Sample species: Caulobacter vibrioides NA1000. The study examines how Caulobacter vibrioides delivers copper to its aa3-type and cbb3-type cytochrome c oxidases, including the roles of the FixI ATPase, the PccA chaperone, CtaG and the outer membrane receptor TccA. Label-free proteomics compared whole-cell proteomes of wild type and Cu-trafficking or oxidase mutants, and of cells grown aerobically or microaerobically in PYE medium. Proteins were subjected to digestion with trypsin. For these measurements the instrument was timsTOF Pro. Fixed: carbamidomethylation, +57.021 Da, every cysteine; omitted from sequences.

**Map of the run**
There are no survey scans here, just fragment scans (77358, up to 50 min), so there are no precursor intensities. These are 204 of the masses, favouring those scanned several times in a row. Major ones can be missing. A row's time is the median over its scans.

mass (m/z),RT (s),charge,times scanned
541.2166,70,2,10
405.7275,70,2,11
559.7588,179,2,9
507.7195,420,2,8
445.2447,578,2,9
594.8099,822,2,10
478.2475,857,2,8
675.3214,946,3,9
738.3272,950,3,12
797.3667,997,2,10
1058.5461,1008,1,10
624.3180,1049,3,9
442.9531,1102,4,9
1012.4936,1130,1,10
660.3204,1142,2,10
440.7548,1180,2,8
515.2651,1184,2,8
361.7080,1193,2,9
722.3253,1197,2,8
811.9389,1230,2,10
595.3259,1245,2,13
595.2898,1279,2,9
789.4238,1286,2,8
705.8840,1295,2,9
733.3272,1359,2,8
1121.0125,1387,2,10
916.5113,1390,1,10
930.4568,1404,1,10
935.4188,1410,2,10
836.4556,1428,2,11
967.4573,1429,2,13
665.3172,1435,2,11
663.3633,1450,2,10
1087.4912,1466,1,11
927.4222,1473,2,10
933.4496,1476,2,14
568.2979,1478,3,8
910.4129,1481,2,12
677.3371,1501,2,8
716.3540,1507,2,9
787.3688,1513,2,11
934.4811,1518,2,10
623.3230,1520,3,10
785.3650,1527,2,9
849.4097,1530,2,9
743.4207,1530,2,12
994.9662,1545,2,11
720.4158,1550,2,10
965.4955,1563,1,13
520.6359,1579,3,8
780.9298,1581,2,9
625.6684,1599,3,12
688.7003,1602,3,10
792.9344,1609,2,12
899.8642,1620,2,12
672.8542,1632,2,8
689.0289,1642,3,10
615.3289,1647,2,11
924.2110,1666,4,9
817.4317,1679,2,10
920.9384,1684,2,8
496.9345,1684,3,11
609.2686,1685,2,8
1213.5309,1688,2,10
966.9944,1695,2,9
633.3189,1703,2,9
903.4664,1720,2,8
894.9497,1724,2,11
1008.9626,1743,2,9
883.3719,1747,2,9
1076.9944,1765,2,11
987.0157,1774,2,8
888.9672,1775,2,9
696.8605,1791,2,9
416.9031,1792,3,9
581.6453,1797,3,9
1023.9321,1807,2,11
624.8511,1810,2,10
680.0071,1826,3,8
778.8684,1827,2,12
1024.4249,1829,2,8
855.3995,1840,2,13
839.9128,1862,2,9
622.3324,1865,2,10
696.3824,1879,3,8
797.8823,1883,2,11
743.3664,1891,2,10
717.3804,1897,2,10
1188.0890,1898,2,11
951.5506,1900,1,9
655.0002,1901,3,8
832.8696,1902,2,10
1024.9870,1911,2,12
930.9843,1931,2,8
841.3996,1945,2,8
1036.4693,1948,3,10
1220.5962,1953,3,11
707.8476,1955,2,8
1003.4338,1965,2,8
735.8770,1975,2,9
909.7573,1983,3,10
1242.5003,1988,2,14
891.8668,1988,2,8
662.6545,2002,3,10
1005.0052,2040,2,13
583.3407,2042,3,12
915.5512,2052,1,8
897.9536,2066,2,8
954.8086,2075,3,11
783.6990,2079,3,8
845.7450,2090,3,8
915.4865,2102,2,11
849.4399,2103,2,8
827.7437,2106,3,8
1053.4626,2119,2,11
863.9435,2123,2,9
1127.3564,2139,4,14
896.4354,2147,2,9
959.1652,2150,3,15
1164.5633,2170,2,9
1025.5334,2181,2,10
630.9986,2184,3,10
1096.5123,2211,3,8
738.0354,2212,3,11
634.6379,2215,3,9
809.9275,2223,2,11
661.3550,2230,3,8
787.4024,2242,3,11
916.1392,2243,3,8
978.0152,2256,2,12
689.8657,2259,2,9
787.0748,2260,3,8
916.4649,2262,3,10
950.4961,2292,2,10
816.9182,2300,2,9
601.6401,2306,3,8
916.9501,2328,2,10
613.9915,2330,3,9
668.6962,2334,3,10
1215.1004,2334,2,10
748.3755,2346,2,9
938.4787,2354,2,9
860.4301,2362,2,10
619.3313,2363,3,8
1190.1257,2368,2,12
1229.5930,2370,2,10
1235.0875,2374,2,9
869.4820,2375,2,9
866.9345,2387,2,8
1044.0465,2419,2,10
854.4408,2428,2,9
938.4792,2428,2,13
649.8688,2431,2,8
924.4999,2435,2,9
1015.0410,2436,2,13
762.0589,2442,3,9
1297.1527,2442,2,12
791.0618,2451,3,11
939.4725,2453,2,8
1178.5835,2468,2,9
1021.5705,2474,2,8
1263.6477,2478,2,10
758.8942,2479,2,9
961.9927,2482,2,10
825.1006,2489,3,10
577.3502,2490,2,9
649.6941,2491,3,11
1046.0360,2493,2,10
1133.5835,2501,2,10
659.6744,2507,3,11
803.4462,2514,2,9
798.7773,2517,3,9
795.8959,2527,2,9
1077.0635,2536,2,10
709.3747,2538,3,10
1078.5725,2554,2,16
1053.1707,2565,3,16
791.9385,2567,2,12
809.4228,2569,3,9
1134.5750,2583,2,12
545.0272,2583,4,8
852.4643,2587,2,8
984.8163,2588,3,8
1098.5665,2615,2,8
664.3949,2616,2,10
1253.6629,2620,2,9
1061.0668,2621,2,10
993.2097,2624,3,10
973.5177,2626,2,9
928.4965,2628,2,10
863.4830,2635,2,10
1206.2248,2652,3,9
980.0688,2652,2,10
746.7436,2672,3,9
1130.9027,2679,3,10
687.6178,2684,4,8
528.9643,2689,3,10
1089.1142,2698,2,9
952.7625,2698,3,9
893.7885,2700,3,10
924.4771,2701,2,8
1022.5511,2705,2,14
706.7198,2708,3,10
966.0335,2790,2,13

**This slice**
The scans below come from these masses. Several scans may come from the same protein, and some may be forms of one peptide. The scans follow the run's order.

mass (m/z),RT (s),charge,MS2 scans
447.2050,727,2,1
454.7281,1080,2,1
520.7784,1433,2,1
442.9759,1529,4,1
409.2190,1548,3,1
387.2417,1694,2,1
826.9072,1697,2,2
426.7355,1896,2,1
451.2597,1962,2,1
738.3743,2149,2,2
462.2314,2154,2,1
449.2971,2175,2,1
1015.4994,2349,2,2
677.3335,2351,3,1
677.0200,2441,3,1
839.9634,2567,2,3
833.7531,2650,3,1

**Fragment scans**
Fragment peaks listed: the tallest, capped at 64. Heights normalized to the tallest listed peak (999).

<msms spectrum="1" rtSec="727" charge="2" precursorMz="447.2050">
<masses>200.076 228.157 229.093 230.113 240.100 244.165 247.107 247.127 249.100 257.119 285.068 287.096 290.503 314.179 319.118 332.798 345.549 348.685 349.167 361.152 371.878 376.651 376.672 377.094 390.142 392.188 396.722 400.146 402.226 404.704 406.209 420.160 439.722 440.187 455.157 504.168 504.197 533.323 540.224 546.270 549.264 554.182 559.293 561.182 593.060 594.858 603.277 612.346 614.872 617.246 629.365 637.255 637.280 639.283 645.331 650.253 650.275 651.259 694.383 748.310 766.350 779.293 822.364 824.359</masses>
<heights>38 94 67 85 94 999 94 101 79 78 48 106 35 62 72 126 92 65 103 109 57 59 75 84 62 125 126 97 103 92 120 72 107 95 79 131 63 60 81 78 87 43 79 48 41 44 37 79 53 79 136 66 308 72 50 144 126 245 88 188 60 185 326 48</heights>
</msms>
Matches:
  AGQYDDPK: probable, 90%
Protein: Cytochrome cbb3 oxidase maturation protein ccoS (ccoS, A0A0H3C7F3)
Fragment annotation: y2 244.165; y7 822.364; y5 637.280; y6-NH3 748.310; b6 650.253; b3-NH3 240.100

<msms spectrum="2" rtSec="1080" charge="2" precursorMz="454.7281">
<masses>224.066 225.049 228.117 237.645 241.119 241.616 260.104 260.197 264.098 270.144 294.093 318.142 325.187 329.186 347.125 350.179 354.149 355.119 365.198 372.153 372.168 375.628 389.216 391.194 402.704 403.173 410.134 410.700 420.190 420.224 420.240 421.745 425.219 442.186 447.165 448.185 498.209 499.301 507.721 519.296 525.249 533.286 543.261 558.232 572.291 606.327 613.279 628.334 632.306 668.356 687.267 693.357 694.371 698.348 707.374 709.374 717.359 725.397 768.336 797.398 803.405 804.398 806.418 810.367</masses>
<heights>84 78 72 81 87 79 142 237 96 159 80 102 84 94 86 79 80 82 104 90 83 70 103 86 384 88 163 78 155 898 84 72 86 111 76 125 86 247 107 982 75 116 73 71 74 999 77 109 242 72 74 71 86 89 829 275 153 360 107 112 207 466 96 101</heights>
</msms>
Matches:
  SNTSVCLK: secure, 99%
Protein: phosphoserine transaminase (CCNA_03323, A0A0H3CCZ2)
Fragment annotation: y5 606.327; y4 519.296; y3 420.224; y6 707.374; y7-NH3 804.398; y7-NH3^2 402.704; y2 260.197; y7-H2O 803.405; internal VC 260.104; internal TSVC 448.185; b4-H2O 372.153

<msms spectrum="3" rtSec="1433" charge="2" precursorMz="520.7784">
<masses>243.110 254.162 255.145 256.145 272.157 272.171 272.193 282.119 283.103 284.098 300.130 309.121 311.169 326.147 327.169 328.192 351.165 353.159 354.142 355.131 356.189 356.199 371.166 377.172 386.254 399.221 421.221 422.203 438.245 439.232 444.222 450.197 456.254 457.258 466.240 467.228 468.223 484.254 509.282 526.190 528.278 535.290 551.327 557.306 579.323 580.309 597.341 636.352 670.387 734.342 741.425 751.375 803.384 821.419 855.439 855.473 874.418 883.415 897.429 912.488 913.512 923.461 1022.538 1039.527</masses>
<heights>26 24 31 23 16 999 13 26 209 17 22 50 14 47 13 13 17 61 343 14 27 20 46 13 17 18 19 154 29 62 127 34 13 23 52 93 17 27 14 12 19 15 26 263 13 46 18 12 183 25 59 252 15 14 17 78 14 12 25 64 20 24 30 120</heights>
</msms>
Matches:
  QGNALIGDPR: secure, 99%
Protein: Beta-lactamase class C family protein (CCNA_00255, A0A0H3C4U3)
Fragment annotation: y2 272.171; b4-NH3 354.142; y5 557.306; b8-H2O 751.375; b3-NH3 283.103; y6 670.387; y4 444.222; b5-NH3 467.228; y8 855.473; y9 912.488; b4-H2O 353.159; y7 741.425; b5-H2O 466.240; b4 371.166; b6-NH3 580.309; y2-NH3 255.145; b5 484.254; b3-H2O 282.119; internal GNA 243.110; y2-H2O 254.162; b3 300.130; internal LIGD 399.221; b6 597.341; a5 456.254; b6-H2O 579.323; b7-H2O 636.352

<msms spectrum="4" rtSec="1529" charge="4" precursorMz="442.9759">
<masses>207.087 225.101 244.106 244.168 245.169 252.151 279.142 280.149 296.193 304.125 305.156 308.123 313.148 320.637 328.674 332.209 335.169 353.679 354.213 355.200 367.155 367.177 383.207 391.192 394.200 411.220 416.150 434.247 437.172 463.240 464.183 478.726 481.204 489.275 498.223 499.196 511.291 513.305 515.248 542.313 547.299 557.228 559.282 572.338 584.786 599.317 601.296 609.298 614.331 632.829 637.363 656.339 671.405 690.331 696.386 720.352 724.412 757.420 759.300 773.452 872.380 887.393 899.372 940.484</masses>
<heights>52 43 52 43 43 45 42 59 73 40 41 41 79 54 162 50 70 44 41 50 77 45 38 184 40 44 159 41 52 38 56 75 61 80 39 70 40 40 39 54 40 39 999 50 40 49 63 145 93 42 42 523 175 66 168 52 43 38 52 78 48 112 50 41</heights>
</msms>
Matches:
  ILYDHLDDKPPASER: probable, 90%
Protein: Cytochrome cbb3 oxidase maturation protein ccoS (ccoS, A0A0H3C7F3)
Fragment annotation: y5 559.282; y6 656.339; y3 391.192; y6^2 328.674; y12^2 690.331; internal DHLD 481.204; y5^2 280.149; y11^2 632.829

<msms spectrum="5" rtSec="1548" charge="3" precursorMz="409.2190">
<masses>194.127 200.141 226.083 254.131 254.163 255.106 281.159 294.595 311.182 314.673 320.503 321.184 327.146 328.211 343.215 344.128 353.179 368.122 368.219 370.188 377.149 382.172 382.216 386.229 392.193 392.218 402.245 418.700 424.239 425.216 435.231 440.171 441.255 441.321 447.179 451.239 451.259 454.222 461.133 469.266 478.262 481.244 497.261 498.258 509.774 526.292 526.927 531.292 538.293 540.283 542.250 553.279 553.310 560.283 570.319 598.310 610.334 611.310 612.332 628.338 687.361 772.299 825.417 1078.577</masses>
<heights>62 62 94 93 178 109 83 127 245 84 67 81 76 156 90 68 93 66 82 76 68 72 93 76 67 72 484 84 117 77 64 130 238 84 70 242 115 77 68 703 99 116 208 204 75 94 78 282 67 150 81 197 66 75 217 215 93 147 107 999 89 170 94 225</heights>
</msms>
Matches:
  RPGWTPENLR: secure, 99%
Protein: phosphoserine transaminase (CCNA_03323, A0A0H3CCZ2)
Fragment annotation: y5 628.338; a4 469.266; y3 402.245; y4 531.292; b3 311.182; b5 598.310; b4 497.261; b2 254.163; y5-NH3 611.310; y5-H2O 610.334; y5^2 314.673

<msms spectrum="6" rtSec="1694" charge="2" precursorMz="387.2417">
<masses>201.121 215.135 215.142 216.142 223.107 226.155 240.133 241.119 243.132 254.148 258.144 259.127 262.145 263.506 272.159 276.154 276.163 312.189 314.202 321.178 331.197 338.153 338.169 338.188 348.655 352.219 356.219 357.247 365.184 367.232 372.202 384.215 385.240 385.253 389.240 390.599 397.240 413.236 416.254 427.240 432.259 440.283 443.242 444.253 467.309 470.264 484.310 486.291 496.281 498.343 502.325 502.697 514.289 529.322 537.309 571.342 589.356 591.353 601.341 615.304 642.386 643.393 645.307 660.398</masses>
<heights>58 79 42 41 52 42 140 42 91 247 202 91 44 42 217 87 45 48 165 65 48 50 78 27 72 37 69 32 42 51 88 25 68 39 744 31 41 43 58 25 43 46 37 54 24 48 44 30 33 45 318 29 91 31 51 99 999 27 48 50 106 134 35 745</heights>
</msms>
Matches:
  LASLLEK: secure, 99%
Protein: phosphoserine transaminase (CCNA_03323, A0A0H3CCZ2)
Fragment annotation: y5 589.356; y6 660.398; y3 389.240; y4 502.325; b3-H2O 254.148; b3 272.159; y2-H2O 258.144; y6-H2O 642.386; y5-H2O 571.342; internal LE 243.132; y2-NH3 259.127; y2 276.154; internal LLE 356.219; b4 385.240; b4-H2O 367.232; y4-H2O 484.310; a4 357.247

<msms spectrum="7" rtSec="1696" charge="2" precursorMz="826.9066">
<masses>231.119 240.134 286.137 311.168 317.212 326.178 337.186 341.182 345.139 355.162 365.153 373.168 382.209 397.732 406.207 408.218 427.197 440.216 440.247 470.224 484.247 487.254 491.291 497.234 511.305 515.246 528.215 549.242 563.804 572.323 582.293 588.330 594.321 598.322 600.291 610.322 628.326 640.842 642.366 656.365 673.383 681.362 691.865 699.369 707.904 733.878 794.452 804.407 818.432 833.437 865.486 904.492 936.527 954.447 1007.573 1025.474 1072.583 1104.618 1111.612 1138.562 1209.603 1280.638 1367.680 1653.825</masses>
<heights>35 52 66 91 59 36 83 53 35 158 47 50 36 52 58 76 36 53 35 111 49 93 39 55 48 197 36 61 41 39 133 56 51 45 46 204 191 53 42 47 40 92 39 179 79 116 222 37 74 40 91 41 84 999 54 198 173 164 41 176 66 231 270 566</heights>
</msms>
Matches:
  DAVSAALAPHAQDGMAK: secure, 99%
Protein: Methyltransferase (CCNA_03610, A0A0H3CDJ7)
Fragment annotation: y9 954.447; y14 1367.680; y13 1280.638; b7-H2O 610.322; y10 1025.474; b6 515.246; b7 628.326; b8 699.369; y11 1138.562; b4-H2O 355.162; y15^2 733.878; b8-H2O 681.362; y12 1209.603; b3 286.137; internal PHAQD 549.242; y4 406.207; b6-H2O 497.234; b4 373.168

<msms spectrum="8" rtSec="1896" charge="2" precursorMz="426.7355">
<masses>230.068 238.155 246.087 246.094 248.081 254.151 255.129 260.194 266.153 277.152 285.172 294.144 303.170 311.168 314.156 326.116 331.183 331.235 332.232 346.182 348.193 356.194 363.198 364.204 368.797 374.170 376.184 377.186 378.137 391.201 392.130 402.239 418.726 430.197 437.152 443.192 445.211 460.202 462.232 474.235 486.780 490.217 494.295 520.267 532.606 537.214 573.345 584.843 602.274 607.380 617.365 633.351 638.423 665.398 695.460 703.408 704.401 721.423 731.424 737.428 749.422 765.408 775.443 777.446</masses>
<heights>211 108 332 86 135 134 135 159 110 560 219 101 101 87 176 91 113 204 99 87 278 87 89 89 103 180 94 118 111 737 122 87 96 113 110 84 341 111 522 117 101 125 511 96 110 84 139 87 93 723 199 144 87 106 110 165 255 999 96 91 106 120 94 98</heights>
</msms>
Matches:
  MNLYAIK: secure, 99%
Protein: Transport permease protein (CCNA_03482, A0A0H3CBP8)
Fragment annotation: y6 721.423; y5 607.380; internal NLYA 462.232; y4 494.295; b2 246.087; internal LYA 348.193; y6-NH3 704.401; y3 331.235; y2 260.194; a3 331.183

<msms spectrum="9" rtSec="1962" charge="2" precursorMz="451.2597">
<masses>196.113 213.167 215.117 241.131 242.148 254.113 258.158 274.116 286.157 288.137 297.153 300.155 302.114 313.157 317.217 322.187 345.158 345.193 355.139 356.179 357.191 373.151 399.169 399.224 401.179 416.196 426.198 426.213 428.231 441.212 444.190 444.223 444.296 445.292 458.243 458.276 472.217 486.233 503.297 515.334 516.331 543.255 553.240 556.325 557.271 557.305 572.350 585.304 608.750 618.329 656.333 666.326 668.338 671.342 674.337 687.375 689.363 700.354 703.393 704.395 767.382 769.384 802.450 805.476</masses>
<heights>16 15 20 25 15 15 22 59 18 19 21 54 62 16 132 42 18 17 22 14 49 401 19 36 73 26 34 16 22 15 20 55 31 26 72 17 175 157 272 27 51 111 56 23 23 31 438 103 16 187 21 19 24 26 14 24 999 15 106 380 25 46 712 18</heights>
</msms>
Matches:
  VLADWVAK: secure, 99%
Protein: phosphoserine transaminase (CCNA_03323, A0A0H3CCZ2)
Fragment annotation: y6 689.363; y7 802.450; internal ADW 373.151; y4 503.297; y5 618.329; internal ADWV 472.217; internal LADW 486.233; y3 317.217; b5 585.304; internal DWV 401.179; internal DW 302.114; internal LAD 300.155; internal WVA 357.191; b4 399.224; a5 557.305; y6-H2O 671.342; internal WV-CO 258.158; internal WV 286.157

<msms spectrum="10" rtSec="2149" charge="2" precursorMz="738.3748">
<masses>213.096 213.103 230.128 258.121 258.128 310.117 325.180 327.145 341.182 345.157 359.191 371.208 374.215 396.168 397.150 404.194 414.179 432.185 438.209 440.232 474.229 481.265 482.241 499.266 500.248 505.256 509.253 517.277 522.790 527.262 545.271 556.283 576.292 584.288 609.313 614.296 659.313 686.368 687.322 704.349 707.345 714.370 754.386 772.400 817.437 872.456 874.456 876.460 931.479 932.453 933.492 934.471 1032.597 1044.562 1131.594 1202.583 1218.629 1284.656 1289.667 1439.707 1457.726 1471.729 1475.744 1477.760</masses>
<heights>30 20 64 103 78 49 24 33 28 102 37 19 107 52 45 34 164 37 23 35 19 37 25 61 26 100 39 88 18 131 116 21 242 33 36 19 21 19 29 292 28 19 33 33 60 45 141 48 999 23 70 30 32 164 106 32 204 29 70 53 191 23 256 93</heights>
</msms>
Matches:
  WASSIGGLQAMQAR: secure, 99%
Protein: phosphoserine transaminase (CCNA_03323, A0A0H3CCZ2)
Fragment annotation: y9 931.479; y6 704.349; prec 1475.744; y5 576.292; y12 1218.629; y10 1044.562; b4-H2O 414.179; y8 874.456; b5-H2O 527.262; b5 545.271; y3 374.215; y11 1131.594; b2 258.121; b3 345.157; y4 505.256; a5 517.277; y13 1289.667; a2 230.128; y7 817.437; internal ASSI 359.191; b4 432.185; a4 404.194; b3-H2O 327.145; b6-H2O 584.288; b8 772.400; b8-H2O 754.386; y6-NH3 687.322; b7 659.313; y10^2 522.790

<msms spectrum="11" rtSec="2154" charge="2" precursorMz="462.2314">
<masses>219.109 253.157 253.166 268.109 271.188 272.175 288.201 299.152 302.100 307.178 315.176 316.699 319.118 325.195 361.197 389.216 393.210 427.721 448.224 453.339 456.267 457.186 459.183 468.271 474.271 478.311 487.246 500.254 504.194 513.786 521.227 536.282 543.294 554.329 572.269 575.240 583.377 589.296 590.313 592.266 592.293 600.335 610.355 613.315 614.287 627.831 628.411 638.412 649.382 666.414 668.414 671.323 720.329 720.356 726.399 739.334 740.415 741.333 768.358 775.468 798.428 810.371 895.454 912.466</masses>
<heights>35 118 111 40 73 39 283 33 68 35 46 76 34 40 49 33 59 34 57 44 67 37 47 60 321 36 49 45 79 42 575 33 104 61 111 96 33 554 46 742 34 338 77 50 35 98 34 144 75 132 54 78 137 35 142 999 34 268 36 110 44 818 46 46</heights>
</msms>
Matches:
  LAFACWR: secure, 99%
Protein: Methyltransferase (CCNA_03610, A0A0H3CDJ7)
Fragment annotation: y5 739.334; y6 810.371; y4 592.266; y3 521.227; y4-NH3 575.240; y2 361.197

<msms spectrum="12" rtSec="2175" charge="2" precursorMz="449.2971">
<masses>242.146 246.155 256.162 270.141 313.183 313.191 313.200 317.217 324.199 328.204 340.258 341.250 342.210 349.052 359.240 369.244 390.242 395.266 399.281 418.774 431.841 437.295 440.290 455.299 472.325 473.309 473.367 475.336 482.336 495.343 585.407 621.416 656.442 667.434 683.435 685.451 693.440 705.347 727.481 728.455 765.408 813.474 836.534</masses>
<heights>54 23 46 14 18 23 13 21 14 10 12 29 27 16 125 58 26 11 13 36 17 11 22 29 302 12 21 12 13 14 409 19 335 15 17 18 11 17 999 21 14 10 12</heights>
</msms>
Matches:
  AVAALLIAR: secure, 99%
Protein: Beta-lactamase class C family protein (CCNA_00255, A0A0H3C4U3)
Fragment annotation: y7 727.481; y5 585.407; y6 656.442; y4 472.325; y3 359.240; b3 242.146; y4-NH3 455.299; y3-NH3 342.210; y2 246.155; prec-H2O^2 440.290; b4 313.183; internal LLI 340.258

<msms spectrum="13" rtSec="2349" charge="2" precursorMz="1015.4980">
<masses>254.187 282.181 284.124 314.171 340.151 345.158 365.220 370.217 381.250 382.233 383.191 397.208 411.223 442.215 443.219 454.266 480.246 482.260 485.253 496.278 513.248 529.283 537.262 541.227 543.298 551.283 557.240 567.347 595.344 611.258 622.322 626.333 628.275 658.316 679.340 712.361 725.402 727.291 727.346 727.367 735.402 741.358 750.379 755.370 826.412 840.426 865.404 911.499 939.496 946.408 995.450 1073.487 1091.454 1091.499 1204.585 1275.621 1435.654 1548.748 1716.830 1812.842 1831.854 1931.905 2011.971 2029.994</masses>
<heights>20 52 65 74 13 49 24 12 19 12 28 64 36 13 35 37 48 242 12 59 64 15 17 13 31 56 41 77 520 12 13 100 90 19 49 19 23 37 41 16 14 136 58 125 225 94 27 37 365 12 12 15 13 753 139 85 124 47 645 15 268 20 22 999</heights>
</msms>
Matches:
  VVDPAICALPEDAQADFAK: secure, 99%
Protein: phosphoserine transaminase (CCNA_03323, A0A0H3CCZ2)
Fragment annotation: prec 2029.994; y10 1091.499; y16 1716.830; b6 595.344; b9 939.496; y17 1831.854; b5 482.260; b8 826.412; y11 1204.585; b7 755.370; y13 1435.654; internal PAICAL 626.333; y12 1275.621; a6 567.347; b3 314.171; internal DPA 284.124; internal DPAI 397.208; internal PAICA 513.248; y7 750.379; y5 551.283; internal PAI 282.181; internal AIC 345.158; y6 679.340; y4 480.246; y14 1548.748; a9 911.499; a5 454.266; b4 411.223; internal VDPA 383.191; y8 865.404; y3 365.220; y10-H2O 1073.487; b17 1812.842; internal PAIC 442.215; internal PEDAQ 541.227

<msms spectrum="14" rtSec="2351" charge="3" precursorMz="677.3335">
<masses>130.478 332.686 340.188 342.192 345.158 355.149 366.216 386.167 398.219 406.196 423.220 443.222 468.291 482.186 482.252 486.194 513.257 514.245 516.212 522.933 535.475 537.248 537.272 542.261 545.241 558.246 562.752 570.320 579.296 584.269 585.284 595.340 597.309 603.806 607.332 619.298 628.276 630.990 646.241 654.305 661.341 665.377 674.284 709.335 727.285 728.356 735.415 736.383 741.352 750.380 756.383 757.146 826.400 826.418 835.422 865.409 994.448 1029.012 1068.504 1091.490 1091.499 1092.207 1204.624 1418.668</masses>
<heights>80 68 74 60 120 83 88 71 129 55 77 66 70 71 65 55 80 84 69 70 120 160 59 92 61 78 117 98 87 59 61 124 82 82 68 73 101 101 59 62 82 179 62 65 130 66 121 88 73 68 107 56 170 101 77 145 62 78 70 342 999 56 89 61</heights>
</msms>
The same neutral mass as scan 13, in a different charge state and at about the same time. Recurring here: that scan's b5, b6, b8, y7, y8 and y10.
Matches:
  VVDPAICALPEDAQADFAK: probable, 90%
Protein: phosphoserine transaminase (CCNA_03323, A0A0H3CCZ2)
Fragment annotation: y10 1091.499; y10-H2O^2 537.248; y8 865.409; b6 595.340; internal AIC 345.158; b8 826.418; y6-H2O 661.341; internal LPE 340.188; internal DAQA 386.167; y7 750.380; b5 482.252; y13-H2O^2 709.335; y9 994.448

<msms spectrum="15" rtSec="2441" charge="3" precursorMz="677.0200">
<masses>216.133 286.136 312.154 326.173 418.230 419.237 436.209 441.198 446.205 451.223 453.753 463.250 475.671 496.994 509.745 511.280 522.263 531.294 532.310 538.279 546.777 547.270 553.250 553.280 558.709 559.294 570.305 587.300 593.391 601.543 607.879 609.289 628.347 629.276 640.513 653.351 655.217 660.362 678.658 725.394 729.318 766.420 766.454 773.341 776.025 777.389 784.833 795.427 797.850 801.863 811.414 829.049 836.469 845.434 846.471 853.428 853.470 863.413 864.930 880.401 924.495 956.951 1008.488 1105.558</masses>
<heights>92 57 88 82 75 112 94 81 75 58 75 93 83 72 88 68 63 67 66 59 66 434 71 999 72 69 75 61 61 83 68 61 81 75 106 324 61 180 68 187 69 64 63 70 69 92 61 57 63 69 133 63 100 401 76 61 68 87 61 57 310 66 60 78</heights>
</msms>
Matches:
  LPDVEVLSAPYGQLPDTSK: secure, 99%
Protein: phosphoserine transaminase (CCNA_03323, A0A0H3CCZ2)
Fragment annotation: y10^2 553.280; y5 547.270; y8 845.434; b6 653.351; b9 924.495; y6 660.362; y2-H2O 216.133; internal PDV 312.154; b3 326.173; internal PDVE 441.198; y10 1105.558; internal PYGQ 446.205; b8 853.470; b7 766.420; y9 1008.488

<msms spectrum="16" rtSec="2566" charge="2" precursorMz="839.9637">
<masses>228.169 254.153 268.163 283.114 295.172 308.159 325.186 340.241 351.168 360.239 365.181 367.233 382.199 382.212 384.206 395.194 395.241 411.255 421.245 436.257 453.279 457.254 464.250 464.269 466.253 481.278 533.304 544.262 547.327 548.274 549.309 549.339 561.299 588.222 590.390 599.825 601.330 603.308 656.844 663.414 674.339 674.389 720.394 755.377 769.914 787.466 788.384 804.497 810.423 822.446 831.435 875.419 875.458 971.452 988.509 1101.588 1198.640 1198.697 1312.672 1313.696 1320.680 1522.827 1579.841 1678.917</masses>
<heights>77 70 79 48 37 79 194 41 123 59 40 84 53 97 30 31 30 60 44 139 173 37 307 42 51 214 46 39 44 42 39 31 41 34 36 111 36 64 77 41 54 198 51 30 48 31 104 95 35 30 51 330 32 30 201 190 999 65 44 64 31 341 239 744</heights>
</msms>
Matches:
  VGPLNPILSNAEDALR: secure, 99%
Protein: Methyltransferase (CCNA_03610, A0A0H3CDJ7)
Fragment annotation: y11 1198.640; prec 1678.917; y14 1522.827; y8 875.419; b5-NH3 464.250; y15 1579.841; b5 481.278; y9 988.509; b7-NH3 674.389; internal PLN 325.186; y10 1101.588; a5 453.279; y11^2 599.825; y7 788.384; b8 804.497; b4 367.233; internal GPL 268.163; y12^2 656.844; b3 254.153; y5 603.308; y6 674.339; prec-NH3^2 831.435; y12 1312.672; b6-NH3 561.299; b8-NH3 787.466; b13 1320.680

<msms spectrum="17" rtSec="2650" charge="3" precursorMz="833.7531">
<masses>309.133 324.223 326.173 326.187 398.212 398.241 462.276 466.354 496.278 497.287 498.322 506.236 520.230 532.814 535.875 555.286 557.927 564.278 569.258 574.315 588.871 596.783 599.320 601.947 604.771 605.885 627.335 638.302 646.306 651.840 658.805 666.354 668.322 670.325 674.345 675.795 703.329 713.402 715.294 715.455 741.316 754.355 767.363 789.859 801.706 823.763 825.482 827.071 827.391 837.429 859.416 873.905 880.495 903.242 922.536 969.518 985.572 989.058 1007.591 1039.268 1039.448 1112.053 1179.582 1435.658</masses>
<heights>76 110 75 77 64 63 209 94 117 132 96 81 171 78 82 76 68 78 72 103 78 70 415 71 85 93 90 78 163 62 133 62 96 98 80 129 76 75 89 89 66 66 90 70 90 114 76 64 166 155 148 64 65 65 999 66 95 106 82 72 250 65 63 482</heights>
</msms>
Matches:
  GPEDNPMAQVPLDAAAPILPETPR: probable, 90%
Protein: Methyltransferase (CCNA_03610, A0A0H3CDJ7)
Fragment annotation: y8 922.536; b14 1435.658; y5 599.320; b10 1039.448; y9^2 497.287; y10^2 532.814; y7 825.482; internal PLD 326.173

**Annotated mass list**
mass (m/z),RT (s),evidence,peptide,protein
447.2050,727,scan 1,AGQYDDPK,ccoS
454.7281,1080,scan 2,SNTSVCLK,phosphoserine transaminase (A0A0H3CCZ2)
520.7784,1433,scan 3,QGNALIGDPR,Beta-lactamase class C family protein (A0A0H3C4U3)
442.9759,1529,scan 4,ILYDHLDDKPPASER,ccoS
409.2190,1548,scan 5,RPGWTPENLR,phosphoserine transaminase (A0A0H3CCZ2)
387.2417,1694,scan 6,LASLLEK,phosphoserine transaminase (A0A0H3CCZ2)
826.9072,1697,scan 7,DAVSAALAPHAQDGMAK,Methyltransferase (A0A0H3CDJ7)
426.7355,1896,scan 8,MNLYAIK,Transport permease protein (A0A0H3CBP8)
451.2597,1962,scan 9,VLADWVAK,phosphoserine transaminase (A0A0H3CCZ2)
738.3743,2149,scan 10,WASSIGGLQAMQAR,phosphoserine transaminase (A0A0H3CCZ2)
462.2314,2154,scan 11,LAFACWR,Methyltransferase (A0A0H3CDJ7)
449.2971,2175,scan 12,AVAALLIAR,Beta-lactamase class C family protein (A0A0H3C4U3)
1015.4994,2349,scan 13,VVDPAICALPEDAQADFAK,phosphoserine transaminase (A0A0H3CCZ2)
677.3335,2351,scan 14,VVDPAICALPEDAQADFAK,phosphoserine transaminase (A0A0H3CCZ2)
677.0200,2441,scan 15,LPDVEVLSAPYGQLPDTSK,phosphoserine transaminase (A0A0H3CCZ2)
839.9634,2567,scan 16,VGPLNPILSNAEDALR,Methyltransferase (A0A0H3CDJ7)
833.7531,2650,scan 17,GPEDNPMAQVPLDAAAPILPETPR,Methyltransferase (A0A0H3CDJ7)

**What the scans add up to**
- Scans 1 and 4: 2 peptides of Cytochrome cbb3 oxidase maturation protein ccoS (ccoS, A0A0H3C7F3). These scans cover residues 28-35 and 41-55 of its 55 residues.
- Scans 2, 5, 6, 9, 10, 13, 14 and 15: 7 peptides of phosphoserine transaminase (CCNA_03323, A0A0H3CCZ2). These scans cover residues 25-34, 116-134, 269-282, 289-296, 311-337 and 339-345 of its 396 residues.
- Scans 3 and 12: 2 peptides of Beta-lactamase class C family protein (CCNA_00255, A0A0H3C4U3). These scans cover residues 72-80 and 353-362 of its 374 residues.
- Scans 7, 11, 16 and 17: 4 peptides of Methyltransferase (CCNA_03610, A0A0H3CDJ7). These scans cover residues 146-176, 228-243 and 248-264 of its 276 residues.